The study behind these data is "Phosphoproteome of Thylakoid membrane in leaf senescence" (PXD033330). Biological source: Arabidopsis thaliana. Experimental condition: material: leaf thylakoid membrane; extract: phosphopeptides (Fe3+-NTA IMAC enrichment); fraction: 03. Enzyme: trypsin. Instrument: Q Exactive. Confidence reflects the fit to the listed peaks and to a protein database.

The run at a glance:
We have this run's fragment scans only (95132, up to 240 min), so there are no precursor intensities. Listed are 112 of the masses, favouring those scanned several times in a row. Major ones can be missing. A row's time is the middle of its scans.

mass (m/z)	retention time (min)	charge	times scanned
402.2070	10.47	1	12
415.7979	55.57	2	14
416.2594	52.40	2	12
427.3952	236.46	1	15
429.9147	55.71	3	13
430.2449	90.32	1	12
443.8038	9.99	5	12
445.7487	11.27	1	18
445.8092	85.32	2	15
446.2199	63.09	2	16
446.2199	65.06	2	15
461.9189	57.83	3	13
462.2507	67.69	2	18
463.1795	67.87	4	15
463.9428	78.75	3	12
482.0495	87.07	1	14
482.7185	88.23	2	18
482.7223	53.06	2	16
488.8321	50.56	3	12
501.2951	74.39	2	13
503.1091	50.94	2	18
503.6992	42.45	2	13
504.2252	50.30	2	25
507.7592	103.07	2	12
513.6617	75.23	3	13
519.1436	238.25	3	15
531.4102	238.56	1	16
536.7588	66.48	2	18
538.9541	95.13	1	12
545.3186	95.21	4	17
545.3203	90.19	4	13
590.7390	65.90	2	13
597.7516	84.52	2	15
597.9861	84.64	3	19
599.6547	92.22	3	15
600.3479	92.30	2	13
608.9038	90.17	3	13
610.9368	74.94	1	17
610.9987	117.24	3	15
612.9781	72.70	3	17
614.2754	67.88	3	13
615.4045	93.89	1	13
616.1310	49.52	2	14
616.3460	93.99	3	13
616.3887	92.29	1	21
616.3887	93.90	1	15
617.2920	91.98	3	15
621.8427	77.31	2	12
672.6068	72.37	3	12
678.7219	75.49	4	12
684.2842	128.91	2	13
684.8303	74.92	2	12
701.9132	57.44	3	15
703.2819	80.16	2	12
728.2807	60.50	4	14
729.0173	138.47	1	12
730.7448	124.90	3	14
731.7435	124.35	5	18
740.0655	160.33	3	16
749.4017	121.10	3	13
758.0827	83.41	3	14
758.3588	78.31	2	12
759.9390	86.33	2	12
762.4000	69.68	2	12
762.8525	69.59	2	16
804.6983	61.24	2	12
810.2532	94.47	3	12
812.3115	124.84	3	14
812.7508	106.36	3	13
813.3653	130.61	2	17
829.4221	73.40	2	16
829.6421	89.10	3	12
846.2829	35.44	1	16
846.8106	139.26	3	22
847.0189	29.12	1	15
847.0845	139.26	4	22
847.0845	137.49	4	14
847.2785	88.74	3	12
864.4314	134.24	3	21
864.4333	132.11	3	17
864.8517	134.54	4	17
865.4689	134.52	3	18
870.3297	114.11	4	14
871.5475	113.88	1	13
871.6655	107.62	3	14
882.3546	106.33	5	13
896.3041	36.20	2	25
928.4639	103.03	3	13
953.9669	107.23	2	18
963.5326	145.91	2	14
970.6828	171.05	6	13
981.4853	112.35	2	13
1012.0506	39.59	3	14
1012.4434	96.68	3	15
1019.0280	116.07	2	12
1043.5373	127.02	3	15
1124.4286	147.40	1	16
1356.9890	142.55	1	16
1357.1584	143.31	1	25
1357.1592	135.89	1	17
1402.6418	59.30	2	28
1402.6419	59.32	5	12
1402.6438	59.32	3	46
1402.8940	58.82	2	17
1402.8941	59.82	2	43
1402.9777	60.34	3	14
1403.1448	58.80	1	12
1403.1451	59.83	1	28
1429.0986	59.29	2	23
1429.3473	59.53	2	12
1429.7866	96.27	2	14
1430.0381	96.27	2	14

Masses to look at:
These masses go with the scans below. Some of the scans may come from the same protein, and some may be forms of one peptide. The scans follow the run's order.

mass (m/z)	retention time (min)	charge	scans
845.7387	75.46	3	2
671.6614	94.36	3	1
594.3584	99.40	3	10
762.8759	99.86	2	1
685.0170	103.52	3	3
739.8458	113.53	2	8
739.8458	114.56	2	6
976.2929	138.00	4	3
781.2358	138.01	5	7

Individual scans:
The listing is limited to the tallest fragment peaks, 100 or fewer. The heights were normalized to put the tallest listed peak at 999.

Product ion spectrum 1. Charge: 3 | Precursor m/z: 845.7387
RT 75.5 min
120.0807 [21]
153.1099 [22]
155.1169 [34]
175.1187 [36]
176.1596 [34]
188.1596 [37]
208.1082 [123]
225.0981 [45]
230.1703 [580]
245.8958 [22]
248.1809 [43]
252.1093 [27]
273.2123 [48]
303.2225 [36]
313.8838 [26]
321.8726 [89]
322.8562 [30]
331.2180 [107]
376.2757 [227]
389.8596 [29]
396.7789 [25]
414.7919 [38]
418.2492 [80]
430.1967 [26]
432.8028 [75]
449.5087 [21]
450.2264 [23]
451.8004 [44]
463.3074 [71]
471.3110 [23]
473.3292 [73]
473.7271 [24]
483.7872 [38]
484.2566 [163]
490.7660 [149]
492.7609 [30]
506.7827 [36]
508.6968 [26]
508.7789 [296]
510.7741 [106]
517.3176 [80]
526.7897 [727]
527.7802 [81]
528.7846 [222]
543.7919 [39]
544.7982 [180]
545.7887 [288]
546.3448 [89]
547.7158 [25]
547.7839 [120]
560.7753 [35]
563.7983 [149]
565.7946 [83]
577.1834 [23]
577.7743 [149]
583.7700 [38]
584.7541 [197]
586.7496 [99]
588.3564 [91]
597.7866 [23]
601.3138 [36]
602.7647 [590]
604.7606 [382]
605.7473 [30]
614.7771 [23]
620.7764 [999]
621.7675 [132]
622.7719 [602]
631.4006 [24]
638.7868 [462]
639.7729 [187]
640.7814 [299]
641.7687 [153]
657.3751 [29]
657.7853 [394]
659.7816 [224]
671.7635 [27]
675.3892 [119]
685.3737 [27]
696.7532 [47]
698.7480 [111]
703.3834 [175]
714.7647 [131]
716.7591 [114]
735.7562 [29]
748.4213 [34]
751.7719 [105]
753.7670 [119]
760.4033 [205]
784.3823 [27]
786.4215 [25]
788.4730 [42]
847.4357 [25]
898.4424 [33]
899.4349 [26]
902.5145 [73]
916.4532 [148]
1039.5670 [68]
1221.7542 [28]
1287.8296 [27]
What each peak is:
- 376.2757: y1
- 463.3074: y2
- 331.2180: b1
- 418.2492: b2
- 517.3176: b3
- 588.3564: b4
- 703.3834: b5
- 760.4033: b6
- 847.4357: b7
- 546.3448: y3-CH4SO
- 788.4730: y5-CH4SO
- 902.5145: y6-CH4SO
- 1039.5670: y7-CH4SO
- 685.3737: b5-H2O
- 916.4532: b8-H3PO4
- 303.2225: a1
- 675.3892: a5
- 230.1703: cleaved tag
ID: (tmt)-TSVADGSS(ph)PPHSHNIEM(ox)SK(tmt), moderate; or (tmt)-TSVADGSSPPHS(ph)HNIEM(ox)SK(tmt), very weak
Positional isomers that this scan does not fully resolve.
Protein: Syntaxin-122 (SYP122, Q9SVC2)

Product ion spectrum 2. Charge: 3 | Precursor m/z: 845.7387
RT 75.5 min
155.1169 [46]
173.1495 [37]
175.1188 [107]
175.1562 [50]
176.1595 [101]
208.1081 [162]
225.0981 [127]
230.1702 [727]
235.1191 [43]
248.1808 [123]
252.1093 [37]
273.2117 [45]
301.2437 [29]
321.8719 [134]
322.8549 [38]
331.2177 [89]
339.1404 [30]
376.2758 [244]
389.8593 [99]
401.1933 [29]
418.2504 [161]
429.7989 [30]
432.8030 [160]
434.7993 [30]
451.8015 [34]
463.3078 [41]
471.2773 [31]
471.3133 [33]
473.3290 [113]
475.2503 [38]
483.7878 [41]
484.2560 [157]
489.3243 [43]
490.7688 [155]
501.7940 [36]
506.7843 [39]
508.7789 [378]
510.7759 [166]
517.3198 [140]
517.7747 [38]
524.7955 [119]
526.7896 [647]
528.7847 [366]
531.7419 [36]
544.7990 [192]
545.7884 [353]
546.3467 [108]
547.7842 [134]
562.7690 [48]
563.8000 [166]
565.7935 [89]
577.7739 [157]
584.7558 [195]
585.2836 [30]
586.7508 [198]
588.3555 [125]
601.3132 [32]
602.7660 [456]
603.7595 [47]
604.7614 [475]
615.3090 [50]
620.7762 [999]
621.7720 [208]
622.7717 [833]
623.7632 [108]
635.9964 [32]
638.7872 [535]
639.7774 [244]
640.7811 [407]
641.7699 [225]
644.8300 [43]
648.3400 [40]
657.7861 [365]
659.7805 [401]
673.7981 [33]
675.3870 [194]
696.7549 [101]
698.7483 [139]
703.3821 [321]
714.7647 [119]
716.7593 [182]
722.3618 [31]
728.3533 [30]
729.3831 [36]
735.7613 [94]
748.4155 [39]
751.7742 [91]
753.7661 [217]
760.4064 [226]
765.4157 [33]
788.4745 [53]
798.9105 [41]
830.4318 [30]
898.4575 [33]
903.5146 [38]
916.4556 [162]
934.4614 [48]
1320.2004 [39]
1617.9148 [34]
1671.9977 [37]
What each peak is:
- 376.2758: y1
- 463.3078: y2
- 331.2177: b1
- 418.2504: b2
- 517.3198: b3
- 588.3555: b4
- 703.3821: b5
- 760.4064: b6
- 934.4614: b8
- 546.3467: y3-CH4SO
- 722.3618: y4-NH3
- 788.4745: y5-CH4SO
- 475.2503: y6-NH3(2+)
- 916.4556: b8-H2O
- 489.3243: a3
- 675.3870: a5
- 230.1702: cleaved tag
ID: (tmt)-TSVADGSSPPHS(ph)HNIEM(ox)SK(tmt), moderate; or (tmt)-TSVADGSS(ph)PPHSHNIEM(ox)SK(tmt), very weak
Positional isomers that this scan does not fully resolve.
Protein: Syntaxin-122 (SYP122, Q9SVC2)

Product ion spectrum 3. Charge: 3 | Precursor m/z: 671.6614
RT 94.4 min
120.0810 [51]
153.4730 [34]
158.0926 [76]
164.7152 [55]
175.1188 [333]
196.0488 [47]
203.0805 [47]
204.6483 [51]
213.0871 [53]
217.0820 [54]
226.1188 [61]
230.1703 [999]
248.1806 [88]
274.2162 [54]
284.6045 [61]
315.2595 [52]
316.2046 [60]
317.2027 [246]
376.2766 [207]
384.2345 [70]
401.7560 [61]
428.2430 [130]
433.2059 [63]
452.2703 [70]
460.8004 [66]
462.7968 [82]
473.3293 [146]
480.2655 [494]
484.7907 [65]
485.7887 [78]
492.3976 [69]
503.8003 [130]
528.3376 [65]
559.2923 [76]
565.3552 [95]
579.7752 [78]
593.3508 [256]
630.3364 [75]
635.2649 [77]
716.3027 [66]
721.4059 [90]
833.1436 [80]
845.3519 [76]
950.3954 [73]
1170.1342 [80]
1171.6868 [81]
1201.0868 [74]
What each peak is:
- 175.1188: y1
- 433.2059: y3
- 635.2649: y5
- 950.3954: y8
- 317.2027: b1
- 480.2655: b2
- 593.3508: b3
- 721.4059: b4
- 158.0926: y1-NH3
- 452.2703: a2
- 565.3552: a3
- 230.1703: cleaved tag
ID: (tmt)-SYIQEVGGSEVSDEER, very strong
Protein: Selenoprotein O (AXX17_At5g12450, A0A178U9F5)

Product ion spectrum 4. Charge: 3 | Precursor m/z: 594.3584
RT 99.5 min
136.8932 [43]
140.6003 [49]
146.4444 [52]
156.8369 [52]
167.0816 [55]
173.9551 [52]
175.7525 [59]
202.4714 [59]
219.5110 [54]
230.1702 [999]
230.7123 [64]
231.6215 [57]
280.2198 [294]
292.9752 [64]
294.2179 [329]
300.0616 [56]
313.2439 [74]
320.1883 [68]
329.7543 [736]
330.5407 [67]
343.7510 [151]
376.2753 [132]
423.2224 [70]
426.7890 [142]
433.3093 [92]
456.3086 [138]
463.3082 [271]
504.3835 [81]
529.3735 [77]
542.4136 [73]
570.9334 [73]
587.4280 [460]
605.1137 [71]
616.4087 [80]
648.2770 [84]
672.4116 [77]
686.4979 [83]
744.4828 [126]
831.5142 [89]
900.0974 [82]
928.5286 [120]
What each peak is:
- 376.2753: y1
- 463.3082: y2
- 744.4828: y5
- 831.5142: y6
- 587.4280: b1
- 294.2179: b1(2+)
- 686.4979: b2
- 343.7510: b2(2+)
- 426.7890: b4-H3PO4(2+)
- 230.1702: cleaved tag
ID: (tmt)-K(tmt)VPS(ph)SPALSK(tmt), very strong
Protein: Probable protein phosphatase 2C 40 (At3g16560, Q9LUS8)

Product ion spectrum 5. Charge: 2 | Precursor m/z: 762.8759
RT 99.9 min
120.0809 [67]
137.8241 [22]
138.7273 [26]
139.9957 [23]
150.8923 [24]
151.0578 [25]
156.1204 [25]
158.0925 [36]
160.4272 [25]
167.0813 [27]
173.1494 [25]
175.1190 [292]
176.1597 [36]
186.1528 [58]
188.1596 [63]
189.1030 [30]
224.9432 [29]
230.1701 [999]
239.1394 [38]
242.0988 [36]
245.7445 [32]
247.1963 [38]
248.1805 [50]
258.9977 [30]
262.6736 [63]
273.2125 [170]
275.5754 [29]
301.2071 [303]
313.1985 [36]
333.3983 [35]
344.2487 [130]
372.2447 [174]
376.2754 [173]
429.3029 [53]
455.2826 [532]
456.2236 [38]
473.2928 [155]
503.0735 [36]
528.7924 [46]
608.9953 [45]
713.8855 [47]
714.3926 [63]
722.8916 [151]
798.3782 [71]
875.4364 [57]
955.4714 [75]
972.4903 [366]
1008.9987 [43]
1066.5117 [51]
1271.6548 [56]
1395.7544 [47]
What each peak is:
- 175.1190: y1
- 875.4364: y7
- 972.4903: y8
- 301.2071: b1
- 372.2447: b2
- 158.0925: y1-NH3
- 955.4714: y8-NH3
- 455.2826: b3-H3PO4
- 273.2125: a1
- 344.2487: a2
- 713.8855: prec-H3PO4(2+)
- 456.2236: internal PPFN
- 120.0809: F immonium
- 230.1701: cleaved tag
- 714.3926: prec-H3PO4(2+) isotope
ID: (tmt)-AAT(ph)PPFNNLDR, moderate
Protein: Trihelix transcription factor ASIL2 (ASIL2, Q9LJG8), if the peptide is right

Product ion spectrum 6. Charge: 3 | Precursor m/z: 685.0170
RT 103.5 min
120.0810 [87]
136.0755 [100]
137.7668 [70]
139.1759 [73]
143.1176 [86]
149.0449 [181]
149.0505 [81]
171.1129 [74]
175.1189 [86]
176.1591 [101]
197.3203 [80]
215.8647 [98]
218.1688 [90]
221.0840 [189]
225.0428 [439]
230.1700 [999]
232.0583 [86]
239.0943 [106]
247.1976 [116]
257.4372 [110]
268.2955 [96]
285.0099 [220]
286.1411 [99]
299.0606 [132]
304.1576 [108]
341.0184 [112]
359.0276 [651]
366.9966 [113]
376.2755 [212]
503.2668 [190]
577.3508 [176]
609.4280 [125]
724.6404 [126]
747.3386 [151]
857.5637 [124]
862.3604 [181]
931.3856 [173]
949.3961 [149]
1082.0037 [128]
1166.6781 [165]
What each peak is:
- 376.2755: y1
- 577.3508: y3
- 503.2668: b3
- 747.3386: b5
- 862.3604: b6
- 949.3961: b7
- 931.3856: b7-H2O
- 230.1700: cleaved tag
ID: (tmt)-TGDEDDSVVDLTSNK(tmt), strong
Protein: Selenoprotein O (AXX17_At5g12450, A0A178U9F5)

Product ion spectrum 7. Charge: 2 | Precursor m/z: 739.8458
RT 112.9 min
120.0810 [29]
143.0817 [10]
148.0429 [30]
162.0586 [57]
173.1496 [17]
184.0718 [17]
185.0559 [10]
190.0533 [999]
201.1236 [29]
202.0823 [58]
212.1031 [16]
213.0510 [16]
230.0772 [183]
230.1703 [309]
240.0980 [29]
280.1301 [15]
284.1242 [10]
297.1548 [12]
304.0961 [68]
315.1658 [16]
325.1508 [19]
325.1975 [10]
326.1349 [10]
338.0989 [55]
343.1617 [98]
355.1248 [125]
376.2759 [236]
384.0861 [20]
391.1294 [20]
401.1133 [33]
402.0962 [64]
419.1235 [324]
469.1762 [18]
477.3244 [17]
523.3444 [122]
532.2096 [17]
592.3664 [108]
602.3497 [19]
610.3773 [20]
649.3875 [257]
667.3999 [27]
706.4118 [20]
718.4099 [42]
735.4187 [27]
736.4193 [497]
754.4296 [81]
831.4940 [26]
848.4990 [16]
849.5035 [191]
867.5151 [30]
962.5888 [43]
What each peak is:
- 376.2759: y1
- 523.3444: y2
- 610.3773: y3
- 667.3999: y4
- 190.0533: b1
- 304.0961: b2
- 419.1235: b3
- 532.2096: b4
- 592.3664: y3-H2O
- 649.3875: y4-H2O
- 736.4193: y5-H3PO4
- 849.5035: y6-H3PO4
- 962.5888: y7-H3PO4
- 240.0980: b2-CH4SO
- 355.1248: b3-CH4SO
- 401.1133: b3-H2O
- 402.0962: b3-NH3
- 162.0586: a1
- 391.1294: a3
- 202.0823: internal ND-CO
- 230.0772: internal ND
- 343.1617: internal NDL
- 120.0810: F immonium
- 230.1703: cleaved tag
ID: (ac)-M(ox)NDLLS(ph)GSFK(tmt), weak; or (ac)-M(ox)NDLLSGS(ph)FK(tmt), weak
Positional isomers that this scan does not fully resolve.
Protein: Syntaxin-122 (SYP122, Q9SVC2)

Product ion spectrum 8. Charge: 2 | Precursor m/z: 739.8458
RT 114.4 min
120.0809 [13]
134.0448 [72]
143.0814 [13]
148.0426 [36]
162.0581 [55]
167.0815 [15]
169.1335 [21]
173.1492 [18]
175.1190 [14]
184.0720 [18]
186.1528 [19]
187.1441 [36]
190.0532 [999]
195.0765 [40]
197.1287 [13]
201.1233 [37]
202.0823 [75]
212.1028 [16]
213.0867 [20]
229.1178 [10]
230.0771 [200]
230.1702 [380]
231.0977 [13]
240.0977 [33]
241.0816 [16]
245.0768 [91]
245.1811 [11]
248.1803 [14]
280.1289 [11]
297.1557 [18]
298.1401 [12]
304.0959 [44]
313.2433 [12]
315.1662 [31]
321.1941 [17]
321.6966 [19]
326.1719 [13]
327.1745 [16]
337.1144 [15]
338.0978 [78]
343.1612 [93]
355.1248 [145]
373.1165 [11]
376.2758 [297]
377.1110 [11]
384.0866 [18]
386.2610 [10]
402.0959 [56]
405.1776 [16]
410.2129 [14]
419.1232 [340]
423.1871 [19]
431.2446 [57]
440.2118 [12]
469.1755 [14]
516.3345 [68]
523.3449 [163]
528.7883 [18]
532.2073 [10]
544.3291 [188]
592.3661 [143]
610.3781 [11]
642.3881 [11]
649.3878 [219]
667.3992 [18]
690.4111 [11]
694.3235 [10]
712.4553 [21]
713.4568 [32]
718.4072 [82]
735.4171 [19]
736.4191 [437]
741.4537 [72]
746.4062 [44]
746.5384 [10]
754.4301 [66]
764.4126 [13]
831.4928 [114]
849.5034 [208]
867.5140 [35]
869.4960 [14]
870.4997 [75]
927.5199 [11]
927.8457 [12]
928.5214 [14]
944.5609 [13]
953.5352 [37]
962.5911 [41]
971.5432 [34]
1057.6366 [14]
What each peak is:
- 376.2758: y1
- 523.3449: y2
- 610.3781: y3
- 667.3992: y4
- 190.0532: b1
- 304.0959: b2
- 419.1232: b3
- 532.2073: b4
- 592.3661: y3-H2O
- 649.3878: y4-H2O
- 736.4191: y5-H3PO4
- 849.5034: y6-H3PO4
- 962.5911: y7-H3PO4
- 240.0977: b2-CH4SO
- 355.1248: b3-CH4SO
- 402.0959: b3-NH3
- 162.0581: a1
- 201.1233: internal DL-CO
- 202.0823: internal ND-CO
- 229.1178: internal DL
- 230.0771: internal ND
- 343.1612: internal NDL
- 120.0809: F immonium
- 230.1702: cleaved tag
ID: (ac)-M(ox)NDLLS(ph)GSFK(tmt), moderate; or (ac)-M(ox)NDLLSGS(ph)FK(tmt), very weak
Positional isomers that this scan does not fully resolve.
Protein: Syntaxin-122 (SYP122, Q9SVC2)

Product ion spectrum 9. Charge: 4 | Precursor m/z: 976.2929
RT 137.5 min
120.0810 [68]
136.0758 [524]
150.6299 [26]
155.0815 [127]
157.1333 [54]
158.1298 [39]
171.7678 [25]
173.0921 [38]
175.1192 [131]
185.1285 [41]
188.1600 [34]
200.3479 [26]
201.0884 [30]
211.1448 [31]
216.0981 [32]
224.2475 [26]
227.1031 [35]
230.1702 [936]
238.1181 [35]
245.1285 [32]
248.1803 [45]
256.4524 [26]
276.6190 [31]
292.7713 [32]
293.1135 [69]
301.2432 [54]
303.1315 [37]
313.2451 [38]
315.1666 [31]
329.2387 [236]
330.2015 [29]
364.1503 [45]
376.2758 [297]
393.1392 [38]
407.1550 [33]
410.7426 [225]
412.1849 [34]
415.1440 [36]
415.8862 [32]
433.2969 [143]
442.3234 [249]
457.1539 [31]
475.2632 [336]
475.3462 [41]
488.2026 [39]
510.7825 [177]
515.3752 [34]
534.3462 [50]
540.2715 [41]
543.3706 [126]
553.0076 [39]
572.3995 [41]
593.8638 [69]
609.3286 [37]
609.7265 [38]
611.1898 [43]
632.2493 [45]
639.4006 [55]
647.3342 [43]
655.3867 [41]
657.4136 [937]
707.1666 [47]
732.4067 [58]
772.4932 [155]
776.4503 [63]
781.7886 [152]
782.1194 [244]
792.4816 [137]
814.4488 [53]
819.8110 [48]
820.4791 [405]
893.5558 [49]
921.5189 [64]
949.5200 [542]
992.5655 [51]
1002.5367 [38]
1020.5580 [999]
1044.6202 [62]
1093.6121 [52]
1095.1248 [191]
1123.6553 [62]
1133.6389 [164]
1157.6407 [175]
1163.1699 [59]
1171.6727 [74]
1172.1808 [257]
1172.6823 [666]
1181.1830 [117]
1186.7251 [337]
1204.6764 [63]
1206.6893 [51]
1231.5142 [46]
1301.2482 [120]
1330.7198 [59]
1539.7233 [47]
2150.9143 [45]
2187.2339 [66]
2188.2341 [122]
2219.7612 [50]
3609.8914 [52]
What each peak is:
- 376.2758: y1
- 433.2969: y2
- 534.3462: y3
- 1093.6121: y13(2+)
- 814.4488: y16(3+)
- 329.2387: b1
- 442.3234: b2
- 543.3706: b3
- 657.4136: b4
- 820.4791: b5
- 949.5200: b6
- 1020.5580: b7
- 1133.6389: b8
- 1204.6764: b9
- 732.4067: y5-H3PO4
- 1186.7251: y7-H3PO4
- 593.8638: y7-H3PO4(2+)
- 772.4932: y8-H3PO4(2+)
- 893.5558: y10-H3PO4(2+)
- 1044.6202: y13-H3PO4(2+)
- 1123.6553: y15-H3PO4(2+)
- 1172.1808: y16-H3PO4(2+)
- 639.4006: b4-H2O
- 1330.7198: b11-H2O
- 301.2432: a1
- 515.3752: a3
- 792.4816: a5
- 921.5189: a6
- 992.5655: a7
- 155.0815: internal PG
- 157.1333: internal AI-CO
- 173.0921: internal EA-CO
- 185.1285: internal AI
- 201.0884: internal EA
- 211.1448: internal LP
- 216.0981: internal TN
- 293.1135: internal YE
- 303.1315: internal SSQ
- 364.1503: internal YEA
- 407.1550: internal NYE
- 136.0758: Y immonium
- 230.1702: cleaved tag
- 1172.6823: y16-H3PO4(2+) isotope
ID: (tmt)-VLTNYEAIASGLPGTSSQIEK(tmt)PK(tmt)S(ph)ETGK(tmt), strong
Protein: TOM1-like protein 9 (TOL9, Q8L860)

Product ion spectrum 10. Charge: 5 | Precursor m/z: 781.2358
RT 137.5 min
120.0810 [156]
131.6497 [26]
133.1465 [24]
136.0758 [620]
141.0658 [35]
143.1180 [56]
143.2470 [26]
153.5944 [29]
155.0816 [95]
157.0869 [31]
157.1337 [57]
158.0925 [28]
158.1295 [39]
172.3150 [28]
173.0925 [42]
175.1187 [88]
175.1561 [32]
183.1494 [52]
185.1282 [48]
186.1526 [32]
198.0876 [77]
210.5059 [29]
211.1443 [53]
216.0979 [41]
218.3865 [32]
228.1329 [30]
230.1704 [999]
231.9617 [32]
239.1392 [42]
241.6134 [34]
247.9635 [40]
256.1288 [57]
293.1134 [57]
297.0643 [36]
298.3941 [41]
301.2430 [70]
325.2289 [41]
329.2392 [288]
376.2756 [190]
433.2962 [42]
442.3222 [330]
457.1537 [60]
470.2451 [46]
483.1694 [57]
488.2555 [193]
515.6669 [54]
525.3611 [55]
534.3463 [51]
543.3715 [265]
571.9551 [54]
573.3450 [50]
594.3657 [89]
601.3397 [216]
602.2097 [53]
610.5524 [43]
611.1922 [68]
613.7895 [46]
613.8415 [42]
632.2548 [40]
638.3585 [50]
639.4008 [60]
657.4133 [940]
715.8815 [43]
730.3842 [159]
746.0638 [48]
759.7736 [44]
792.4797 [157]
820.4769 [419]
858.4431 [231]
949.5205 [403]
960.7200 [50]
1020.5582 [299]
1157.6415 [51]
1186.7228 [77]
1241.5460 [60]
Same neutral mass as scan 9, in a different charge state and at about the same time. Recurring here: scan 9's b3, b4, b5, b6, b7, y1, y2 and y3.
What each peak is:
- 376.2756: y1
- 433.2962: y2
- 534.3463: y3
- 329.2392: b1
- 442.3222: b2
- 543.3715: b3
- 657.4133: b4
- 820.4769: b5
- 949.5205: b6
- 1020.5582: b7
- 1186.7228: y7-H3PO4
- 525.3611: b3-H2O
- 639.4008: b4-H2O
- 301.2430: a1
- 792.4797: a5
- 155.0816: internal PG
- 157.1337: internal AI-CO
- 183.1494: internal LP-CO
- 185.1282: internal AI
- 198.0876: internal TN-H2O
- 211.1443: internal LP
- 216.0979: internal TN
- 256.1288: internal PGT
- 293.1134: internal YE
- 136.0758: Y immonium
- 230.1704: cleaved tag
ID: (tmt)-VLTNYEAIASGLPGTSSQIEK(tmt)PK(tmt)S(ph)ETGK(tmt), weak; or (tmt)-VLTNYEAIAS(ph)GLPGTSSQIEK(tmt)PK(tmt)SETGK(tmt), very weak; or (tmt)-VLTNYEAIASGLPGTS(ph)SQIEK(tmt)PK(tmt)SETGK(tmt), very weak; or (tmt)-VLTNYEAIASGLPGTSS(ph)QIEK(tmt)PK(tmt)SETGK(tmt), very weak
Positional isomers that this scan does not fully resolve.
Protein: TOM1-like protein 9 (TOL9, Q8L860), if the peptide is right

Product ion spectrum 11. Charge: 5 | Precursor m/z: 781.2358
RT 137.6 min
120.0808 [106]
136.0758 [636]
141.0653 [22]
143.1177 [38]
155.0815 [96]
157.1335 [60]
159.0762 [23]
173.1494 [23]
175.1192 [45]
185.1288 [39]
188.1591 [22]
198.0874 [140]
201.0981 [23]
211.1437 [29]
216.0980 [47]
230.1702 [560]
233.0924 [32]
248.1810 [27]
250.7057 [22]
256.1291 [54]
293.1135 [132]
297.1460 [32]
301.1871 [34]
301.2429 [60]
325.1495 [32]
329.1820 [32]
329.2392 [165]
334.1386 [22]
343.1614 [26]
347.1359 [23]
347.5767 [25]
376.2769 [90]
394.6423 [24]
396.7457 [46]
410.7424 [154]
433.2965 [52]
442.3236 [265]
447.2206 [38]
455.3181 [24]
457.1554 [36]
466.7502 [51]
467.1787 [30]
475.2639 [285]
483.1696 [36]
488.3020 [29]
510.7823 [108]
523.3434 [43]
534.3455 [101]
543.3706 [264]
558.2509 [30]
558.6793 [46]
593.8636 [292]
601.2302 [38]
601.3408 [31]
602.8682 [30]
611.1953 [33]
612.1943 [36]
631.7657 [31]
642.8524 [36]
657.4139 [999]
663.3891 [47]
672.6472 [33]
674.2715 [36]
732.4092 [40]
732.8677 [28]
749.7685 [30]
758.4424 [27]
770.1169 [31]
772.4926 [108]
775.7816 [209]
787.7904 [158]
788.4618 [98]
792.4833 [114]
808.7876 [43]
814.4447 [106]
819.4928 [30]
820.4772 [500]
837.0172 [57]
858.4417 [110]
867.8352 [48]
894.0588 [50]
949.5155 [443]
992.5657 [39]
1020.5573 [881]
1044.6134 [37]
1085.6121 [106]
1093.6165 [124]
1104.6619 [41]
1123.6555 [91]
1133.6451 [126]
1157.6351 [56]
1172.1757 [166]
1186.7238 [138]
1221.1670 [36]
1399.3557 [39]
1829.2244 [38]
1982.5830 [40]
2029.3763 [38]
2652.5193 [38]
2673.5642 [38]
The same neutral mass as scan 9, at another charge and at about the same time. Shared peaks include that scan's b6, b7, b8, y1, y2, y3, y13(2+) and y16(3+).
What each peak is:
- 376.2769: y1
- 433.2965: y2
- 534.3455: y3
- 663.3891: y4
- 642.8524: y7(2+)
- 1093.6165: y13(2+)
- 1221.1670: y16(2+)
- 814.4447: y16(3+)
- 329.2392: b1
- 442.3236: b2
- 543.3706: b3
- 657.4139: b4
- 820.4772: b5
- 949.5155: b6
- 1020.5573: b7
- 1133.6451: b8
- 732.4092: y5-H3PO4
- 1186.7238: y7-H3PO4
- 593.8636: y7-H3PO4(2+)
- 772.4926: y8-H3PO4(2+)
- 837.0172: y9-H3PO4(2+)
- 1044.6134: y13-H3PO4(2+)
- 1123.6555: y15-H3PO4(2+)
- 1172.1757: y16-H3PO4(2+)
- 301.2429: a1
- 792.4833: a5
- 992.5657: a7
- 141.0653: internal AS-H2O
- 155.0815: internal PG
- 157.1335: internal AI-CO
- 159.0762: internal AS
- 185.1288: internal AI
- 198.0874: internal TN-H2O
- 211.1437: internal LP
- 216.0980: internal TN
- 256.1291: internal PGT
- 293.1135: internal YE
- 329.1820: internal LTN
- 343.1614: internal PGTS
- 455.3181: internal K(tmt)P
- 558.2509: internal PGTSSQ
- 136.0758: Y immonium
- 230.1702: cleaved tag
ID: (tmt)-VLTNYEAIASGLPGTSSQIEK(tmt)PK(tmt)S(ph)ETGK(tmt), very strong
Protein: TOM1-like protein 9 (TOL9, Q8L860)

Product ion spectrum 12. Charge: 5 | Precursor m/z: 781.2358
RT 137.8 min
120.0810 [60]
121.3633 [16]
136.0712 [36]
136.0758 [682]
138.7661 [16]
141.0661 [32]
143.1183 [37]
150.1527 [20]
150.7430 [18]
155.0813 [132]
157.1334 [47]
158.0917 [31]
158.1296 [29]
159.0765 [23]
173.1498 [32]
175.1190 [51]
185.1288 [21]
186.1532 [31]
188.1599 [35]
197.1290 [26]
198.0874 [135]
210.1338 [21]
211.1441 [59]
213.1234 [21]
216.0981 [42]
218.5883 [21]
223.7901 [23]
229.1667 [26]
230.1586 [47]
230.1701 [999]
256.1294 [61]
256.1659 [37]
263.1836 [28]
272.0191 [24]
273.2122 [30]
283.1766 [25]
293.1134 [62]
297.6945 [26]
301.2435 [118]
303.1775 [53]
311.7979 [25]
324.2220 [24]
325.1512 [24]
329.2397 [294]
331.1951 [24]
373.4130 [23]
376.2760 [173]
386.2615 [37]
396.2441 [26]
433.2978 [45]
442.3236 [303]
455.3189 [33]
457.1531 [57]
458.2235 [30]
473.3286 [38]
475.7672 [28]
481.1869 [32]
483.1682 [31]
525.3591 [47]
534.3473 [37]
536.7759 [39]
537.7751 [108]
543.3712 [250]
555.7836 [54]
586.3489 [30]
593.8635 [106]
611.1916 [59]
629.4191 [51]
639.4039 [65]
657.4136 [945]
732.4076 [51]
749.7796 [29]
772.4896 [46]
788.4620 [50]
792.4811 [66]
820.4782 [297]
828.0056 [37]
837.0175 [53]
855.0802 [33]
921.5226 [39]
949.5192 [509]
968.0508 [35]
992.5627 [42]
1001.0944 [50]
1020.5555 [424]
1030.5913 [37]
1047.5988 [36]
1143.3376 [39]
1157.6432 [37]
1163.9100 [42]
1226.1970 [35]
The same precursor as scan 11 and at about the same time. Shared peaks include scan 11's b3, b4, b5, b6, b7, y1, y2 and y3.
What each peak is:
- 376.2760: y1
- 433.2978: y2
- 534.3473: y3
- 329.2397: b1
- 442.3236: b2
- 543.3712: b3
- 657.4136: b4
- 820.4782: b5
- 949.5192: b6
- 1020.5555: b7
- 732.4076: y5-H3PO4
- 593.8635: y7-H3PO4(2+)
- 772.4896: y8-H3PO4(2+)
- 837.0175: y9-H3PO4(2+)
- 1001.0944: y12-H3PO4(2+)
- 525.3591: b3-H2O
- 639.4039: b4-H2O
- 301.2435: a1
- 629.4191: a4
- 792.4811: a5
- 921.5226: a6
- 992.5627: a7
- 141.0661: internal AS-H2O
- 155.0813: internal PG
- 157.1334: internal AI-CO
- 159.0765: internal AS
- 185.1288: internal AI
- 198.0874: internal TN-H2O
- 211.1441: internal LP
- 216.0981: internal TN
- 256.1294: internal PGT
- 256.1659: internal AIA
- 293.1134: internal YE
- 455.3189: internal K(tmt)P
- 458.2235: internal SQIE
- 136.0758: Y immonium
- 230.1701: cleaved tag
ID: (tmt)-VLTNYEAIASGLPGTSSQIEK(tmt)PK(tmt)S(ph)ETGK(tmt), strong; or (tmt)-VLTNYEAIASGLPGTSSQIEK(tmt)PK(tmt)SET(ph)GK(tmt), very weak
Positional isomers that this scan does not fully resolve.
Protein: TOM1-like protein 9 (TOL9, Q8L860)

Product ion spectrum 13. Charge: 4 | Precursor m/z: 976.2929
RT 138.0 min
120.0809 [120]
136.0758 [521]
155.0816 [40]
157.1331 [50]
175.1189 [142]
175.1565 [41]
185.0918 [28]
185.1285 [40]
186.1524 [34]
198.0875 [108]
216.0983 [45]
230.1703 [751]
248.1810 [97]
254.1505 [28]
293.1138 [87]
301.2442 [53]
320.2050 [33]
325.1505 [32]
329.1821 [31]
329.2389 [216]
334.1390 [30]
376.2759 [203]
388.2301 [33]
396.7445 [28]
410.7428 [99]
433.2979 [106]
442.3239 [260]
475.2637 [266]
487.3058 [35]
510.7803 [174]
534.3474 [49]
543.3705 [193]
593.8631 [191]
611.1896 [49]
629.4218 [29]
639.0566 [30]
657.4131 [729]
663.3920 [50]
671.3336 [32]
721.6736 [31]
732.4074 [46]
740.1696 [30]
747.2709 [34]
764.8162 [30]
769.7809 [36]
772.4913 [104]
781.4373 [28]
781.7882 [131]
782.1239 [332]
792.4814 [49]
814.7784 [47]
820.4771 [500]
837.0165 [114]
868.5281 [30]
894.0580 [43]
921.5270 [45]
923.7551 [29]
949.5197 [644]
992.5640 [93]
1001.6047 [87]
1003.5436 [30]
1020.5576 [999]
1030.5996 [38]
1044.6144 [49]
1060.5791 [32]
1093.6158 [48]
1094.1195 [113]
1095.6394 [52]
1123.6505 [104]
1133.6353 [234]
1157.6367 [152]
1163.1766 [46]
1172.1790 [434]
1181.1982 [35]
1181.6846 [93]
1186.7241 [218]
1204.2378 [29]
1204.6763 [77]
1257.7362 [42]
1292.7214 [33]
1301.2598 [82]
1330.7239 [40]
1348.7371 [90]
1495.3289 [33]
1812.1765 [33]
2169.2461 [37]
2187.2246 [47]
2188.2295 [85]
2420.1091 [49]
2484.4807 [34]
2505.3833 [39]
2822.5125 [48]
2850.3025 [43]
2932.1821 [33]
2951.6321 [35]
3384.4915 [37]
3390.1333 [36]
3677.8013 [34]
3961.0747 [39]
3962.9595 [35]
The same precursor as scan 9. Shared peaks include that scan's b6, b7, b8, b9, y1, y2, y3 and y13(2+).
What each peak is:
- 376.2759: y1
- 433.2979: y2
- 534.3474: y3
- 663.3920: y4
- 1093.6158: y13(2+)
- 329.2389: b1
- 442.3239: b2
- 543.3705: b3
- 657.4131: b4
- 820.4771: b5
- 949.5197: b6
- 1020.5576: b7
- 1133.6353: b8
- 1204.6763: b9
- 1348.7371: b11
- 732.4074: y5-H3PO4
- 1186.7241: y7-H3PO4
- 593.8631: y7-H3PO4(2+)
- 772.4913: y8-H3PO4(2+)
- 837.0165: y9-H3PO4(2+)
- 1044.6144: y13-H3PO4(2+)
- 1123.6505: y15-H3PO4(2+)
- 1172.1790: y16-H3PO4(2+)
- 1330.7239: b11-H2O
- 301.2442: a1
- 629.4218: a4
- 792.4814: a5
- 921.5270: a6
- 992.5640: a7
- 155.0816: internal PG
- 157.1331: internal AI-CO
- 185.1285: internal AI
- 198.0875: internal TN-H2O
- 216.0983: internal TN
- 293.1138: internal YE
- 329.1821: internal LTN
- 487.3058: internal EK(tmt)
- 136.0758: Y immonium
- 230.1703: cleaved tag
- 1094.1195: y13(2+) isotope
ID: (tmt)-VLTNYEAIASGLPGTSSQIEK(tmt)PK(tmt)S(ph)ETGK(tmt), very strong
Protein: TOM1-like protein 9 (TOL9, Q8L860)

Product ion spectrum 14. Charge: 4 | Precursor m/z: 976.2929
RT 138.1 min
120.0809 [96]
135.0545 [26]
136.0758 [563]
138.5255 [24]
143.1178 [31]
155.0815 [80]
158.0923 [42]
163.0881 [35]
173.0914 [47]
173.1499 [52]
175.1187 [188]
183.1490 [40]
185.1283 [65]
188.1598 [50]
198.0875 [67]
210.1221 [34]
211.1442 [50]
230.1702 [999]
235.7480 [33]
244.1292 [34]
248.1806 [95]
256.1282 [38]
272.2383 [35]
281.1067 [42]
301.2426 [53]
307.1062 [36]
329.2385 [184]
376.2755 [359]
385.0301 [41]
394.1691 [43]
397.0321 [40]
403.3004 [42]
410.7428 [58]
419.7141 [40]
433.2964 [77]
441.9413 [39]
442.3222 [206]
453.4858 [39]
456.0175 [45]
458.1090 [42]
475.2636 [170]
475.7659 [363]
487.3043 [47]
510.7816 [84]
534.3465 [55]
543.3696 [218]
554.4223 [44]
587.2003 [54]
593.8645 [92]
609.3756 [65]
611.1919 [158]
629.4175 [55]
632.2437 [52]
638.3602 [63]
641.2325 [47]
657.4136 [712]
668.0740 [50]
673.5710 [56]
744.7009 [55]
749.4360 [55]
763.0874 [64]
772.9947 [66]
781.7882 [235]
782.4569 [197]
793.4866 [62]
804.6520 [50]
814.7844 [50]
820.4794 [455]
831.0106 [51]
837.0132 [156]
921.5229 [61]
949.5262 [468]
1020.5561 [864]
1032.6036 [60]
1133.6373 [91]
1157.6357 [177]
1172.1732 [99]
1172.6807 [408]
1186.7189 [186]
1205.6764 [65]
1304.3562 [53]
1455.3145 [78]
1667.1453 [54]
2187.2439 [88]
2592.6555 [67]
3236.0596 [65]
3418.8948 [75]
Same precursor as scan 9. Recurring here: scan 9's b4, b5, b6, b7, b8, y1, y2 and y3.
What each peak is:
- 376.2755: y1
- 433.2964: y2
- 534.3465: y3
- 763.0874: y14(3+)
- 329.2385: b1
- 442.3222: b2
- 543.3696: b3
- 657.4136: b4
- 820.4794: b5
- 949.5262: b6
- 1020.5561: b7
- 1133.6373: b8
- 1186.7189: y7-H3PO4
- 593.8645: y7-H3PO4(2+)
- 837.0132: y9-H3PO4(2+)
- 1172.1732: y16-H3PO4(2+)
- 301.2426: a1
- 629.4175: a4
- 921.5229: a6
- 155.0815: internal PG
- 183.1490: internal LP-CO
- 185.1283: internal AI
- 211.1442: internal LP
- 256.1282: internal PGT
- 487.3043: internal EK(tmt)
- 136.0758: Y immonium
- 230.1702: cleaved tag
ID: (tmt)-VLTNYEAIASGLPGTSSQIEK(tmt)PK(tmt)S(ph)ETGK(tmt), strong
Protein: TOM1-like protein 9 (TOL9, Q8L860)

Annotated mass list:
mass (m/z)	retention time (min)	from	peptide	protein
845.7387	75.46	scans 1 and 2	(tmt)-TSVADGSSPPHS(ph)HNIEM(ox)SK(tmt) (site uncertain)	SYP122
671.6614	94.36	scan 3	(tmt)-SYIQEVGGSEVSDEER	Selenoprotein O (A0A178U9F5)
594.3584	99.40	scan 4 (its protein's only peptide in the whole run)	(tmt)-K(tmt)VPS(ph)SPALSK(tmt)	At3g16560 (rests on one peptide)
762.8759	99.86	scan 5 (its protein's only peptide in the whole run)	(tmt)-AAT(ph)PPFNNLDR (uncertain)	ASIL2, if the peptide is right (rests on one peptide)
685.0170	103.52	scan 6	(tmt)-TGDEDDSVVDLTSNK(tmt)	Selenoprotein O (A0A178U9F5)
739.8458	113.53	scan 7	(ac)-M(ox)NDLLS(ph)GSFK(tmt) (site uncertain)	SYP122
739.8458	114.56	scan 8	(ac)-M(ox)NDLLS(ph)GSFK(tmt) (site uncertain)	SYP122
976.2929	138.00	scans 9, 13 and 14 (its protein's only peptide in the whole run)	(tmt)-VLTNYEAIASGLPGTSSQIEK(tmt)PK(tmt)S(ph)ETGK(tmt)	TOL9 (rests on one peptide)
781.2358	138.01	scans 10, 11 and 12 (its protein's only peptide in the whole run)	(tmt)-VLTNYEAIASGLPGTSSQIEK(tmt)PK(tmt)S(ph)ETGK(tmt)	TOL9 (rests on one peptide)

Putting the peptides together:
- Scans 1, 2, 7 and 8: 2 peptides of Syntaxin-122 (SYP122, Q9SVC2). These scans cover residues 1-29 of its 341 residues.
- Scans 3 and 6: 2 peptides of Selenoprotein O (AXX17_At5g12450, A0A178U9F5). These scans cover residues 339-353 and 545-560 of its 633 residues.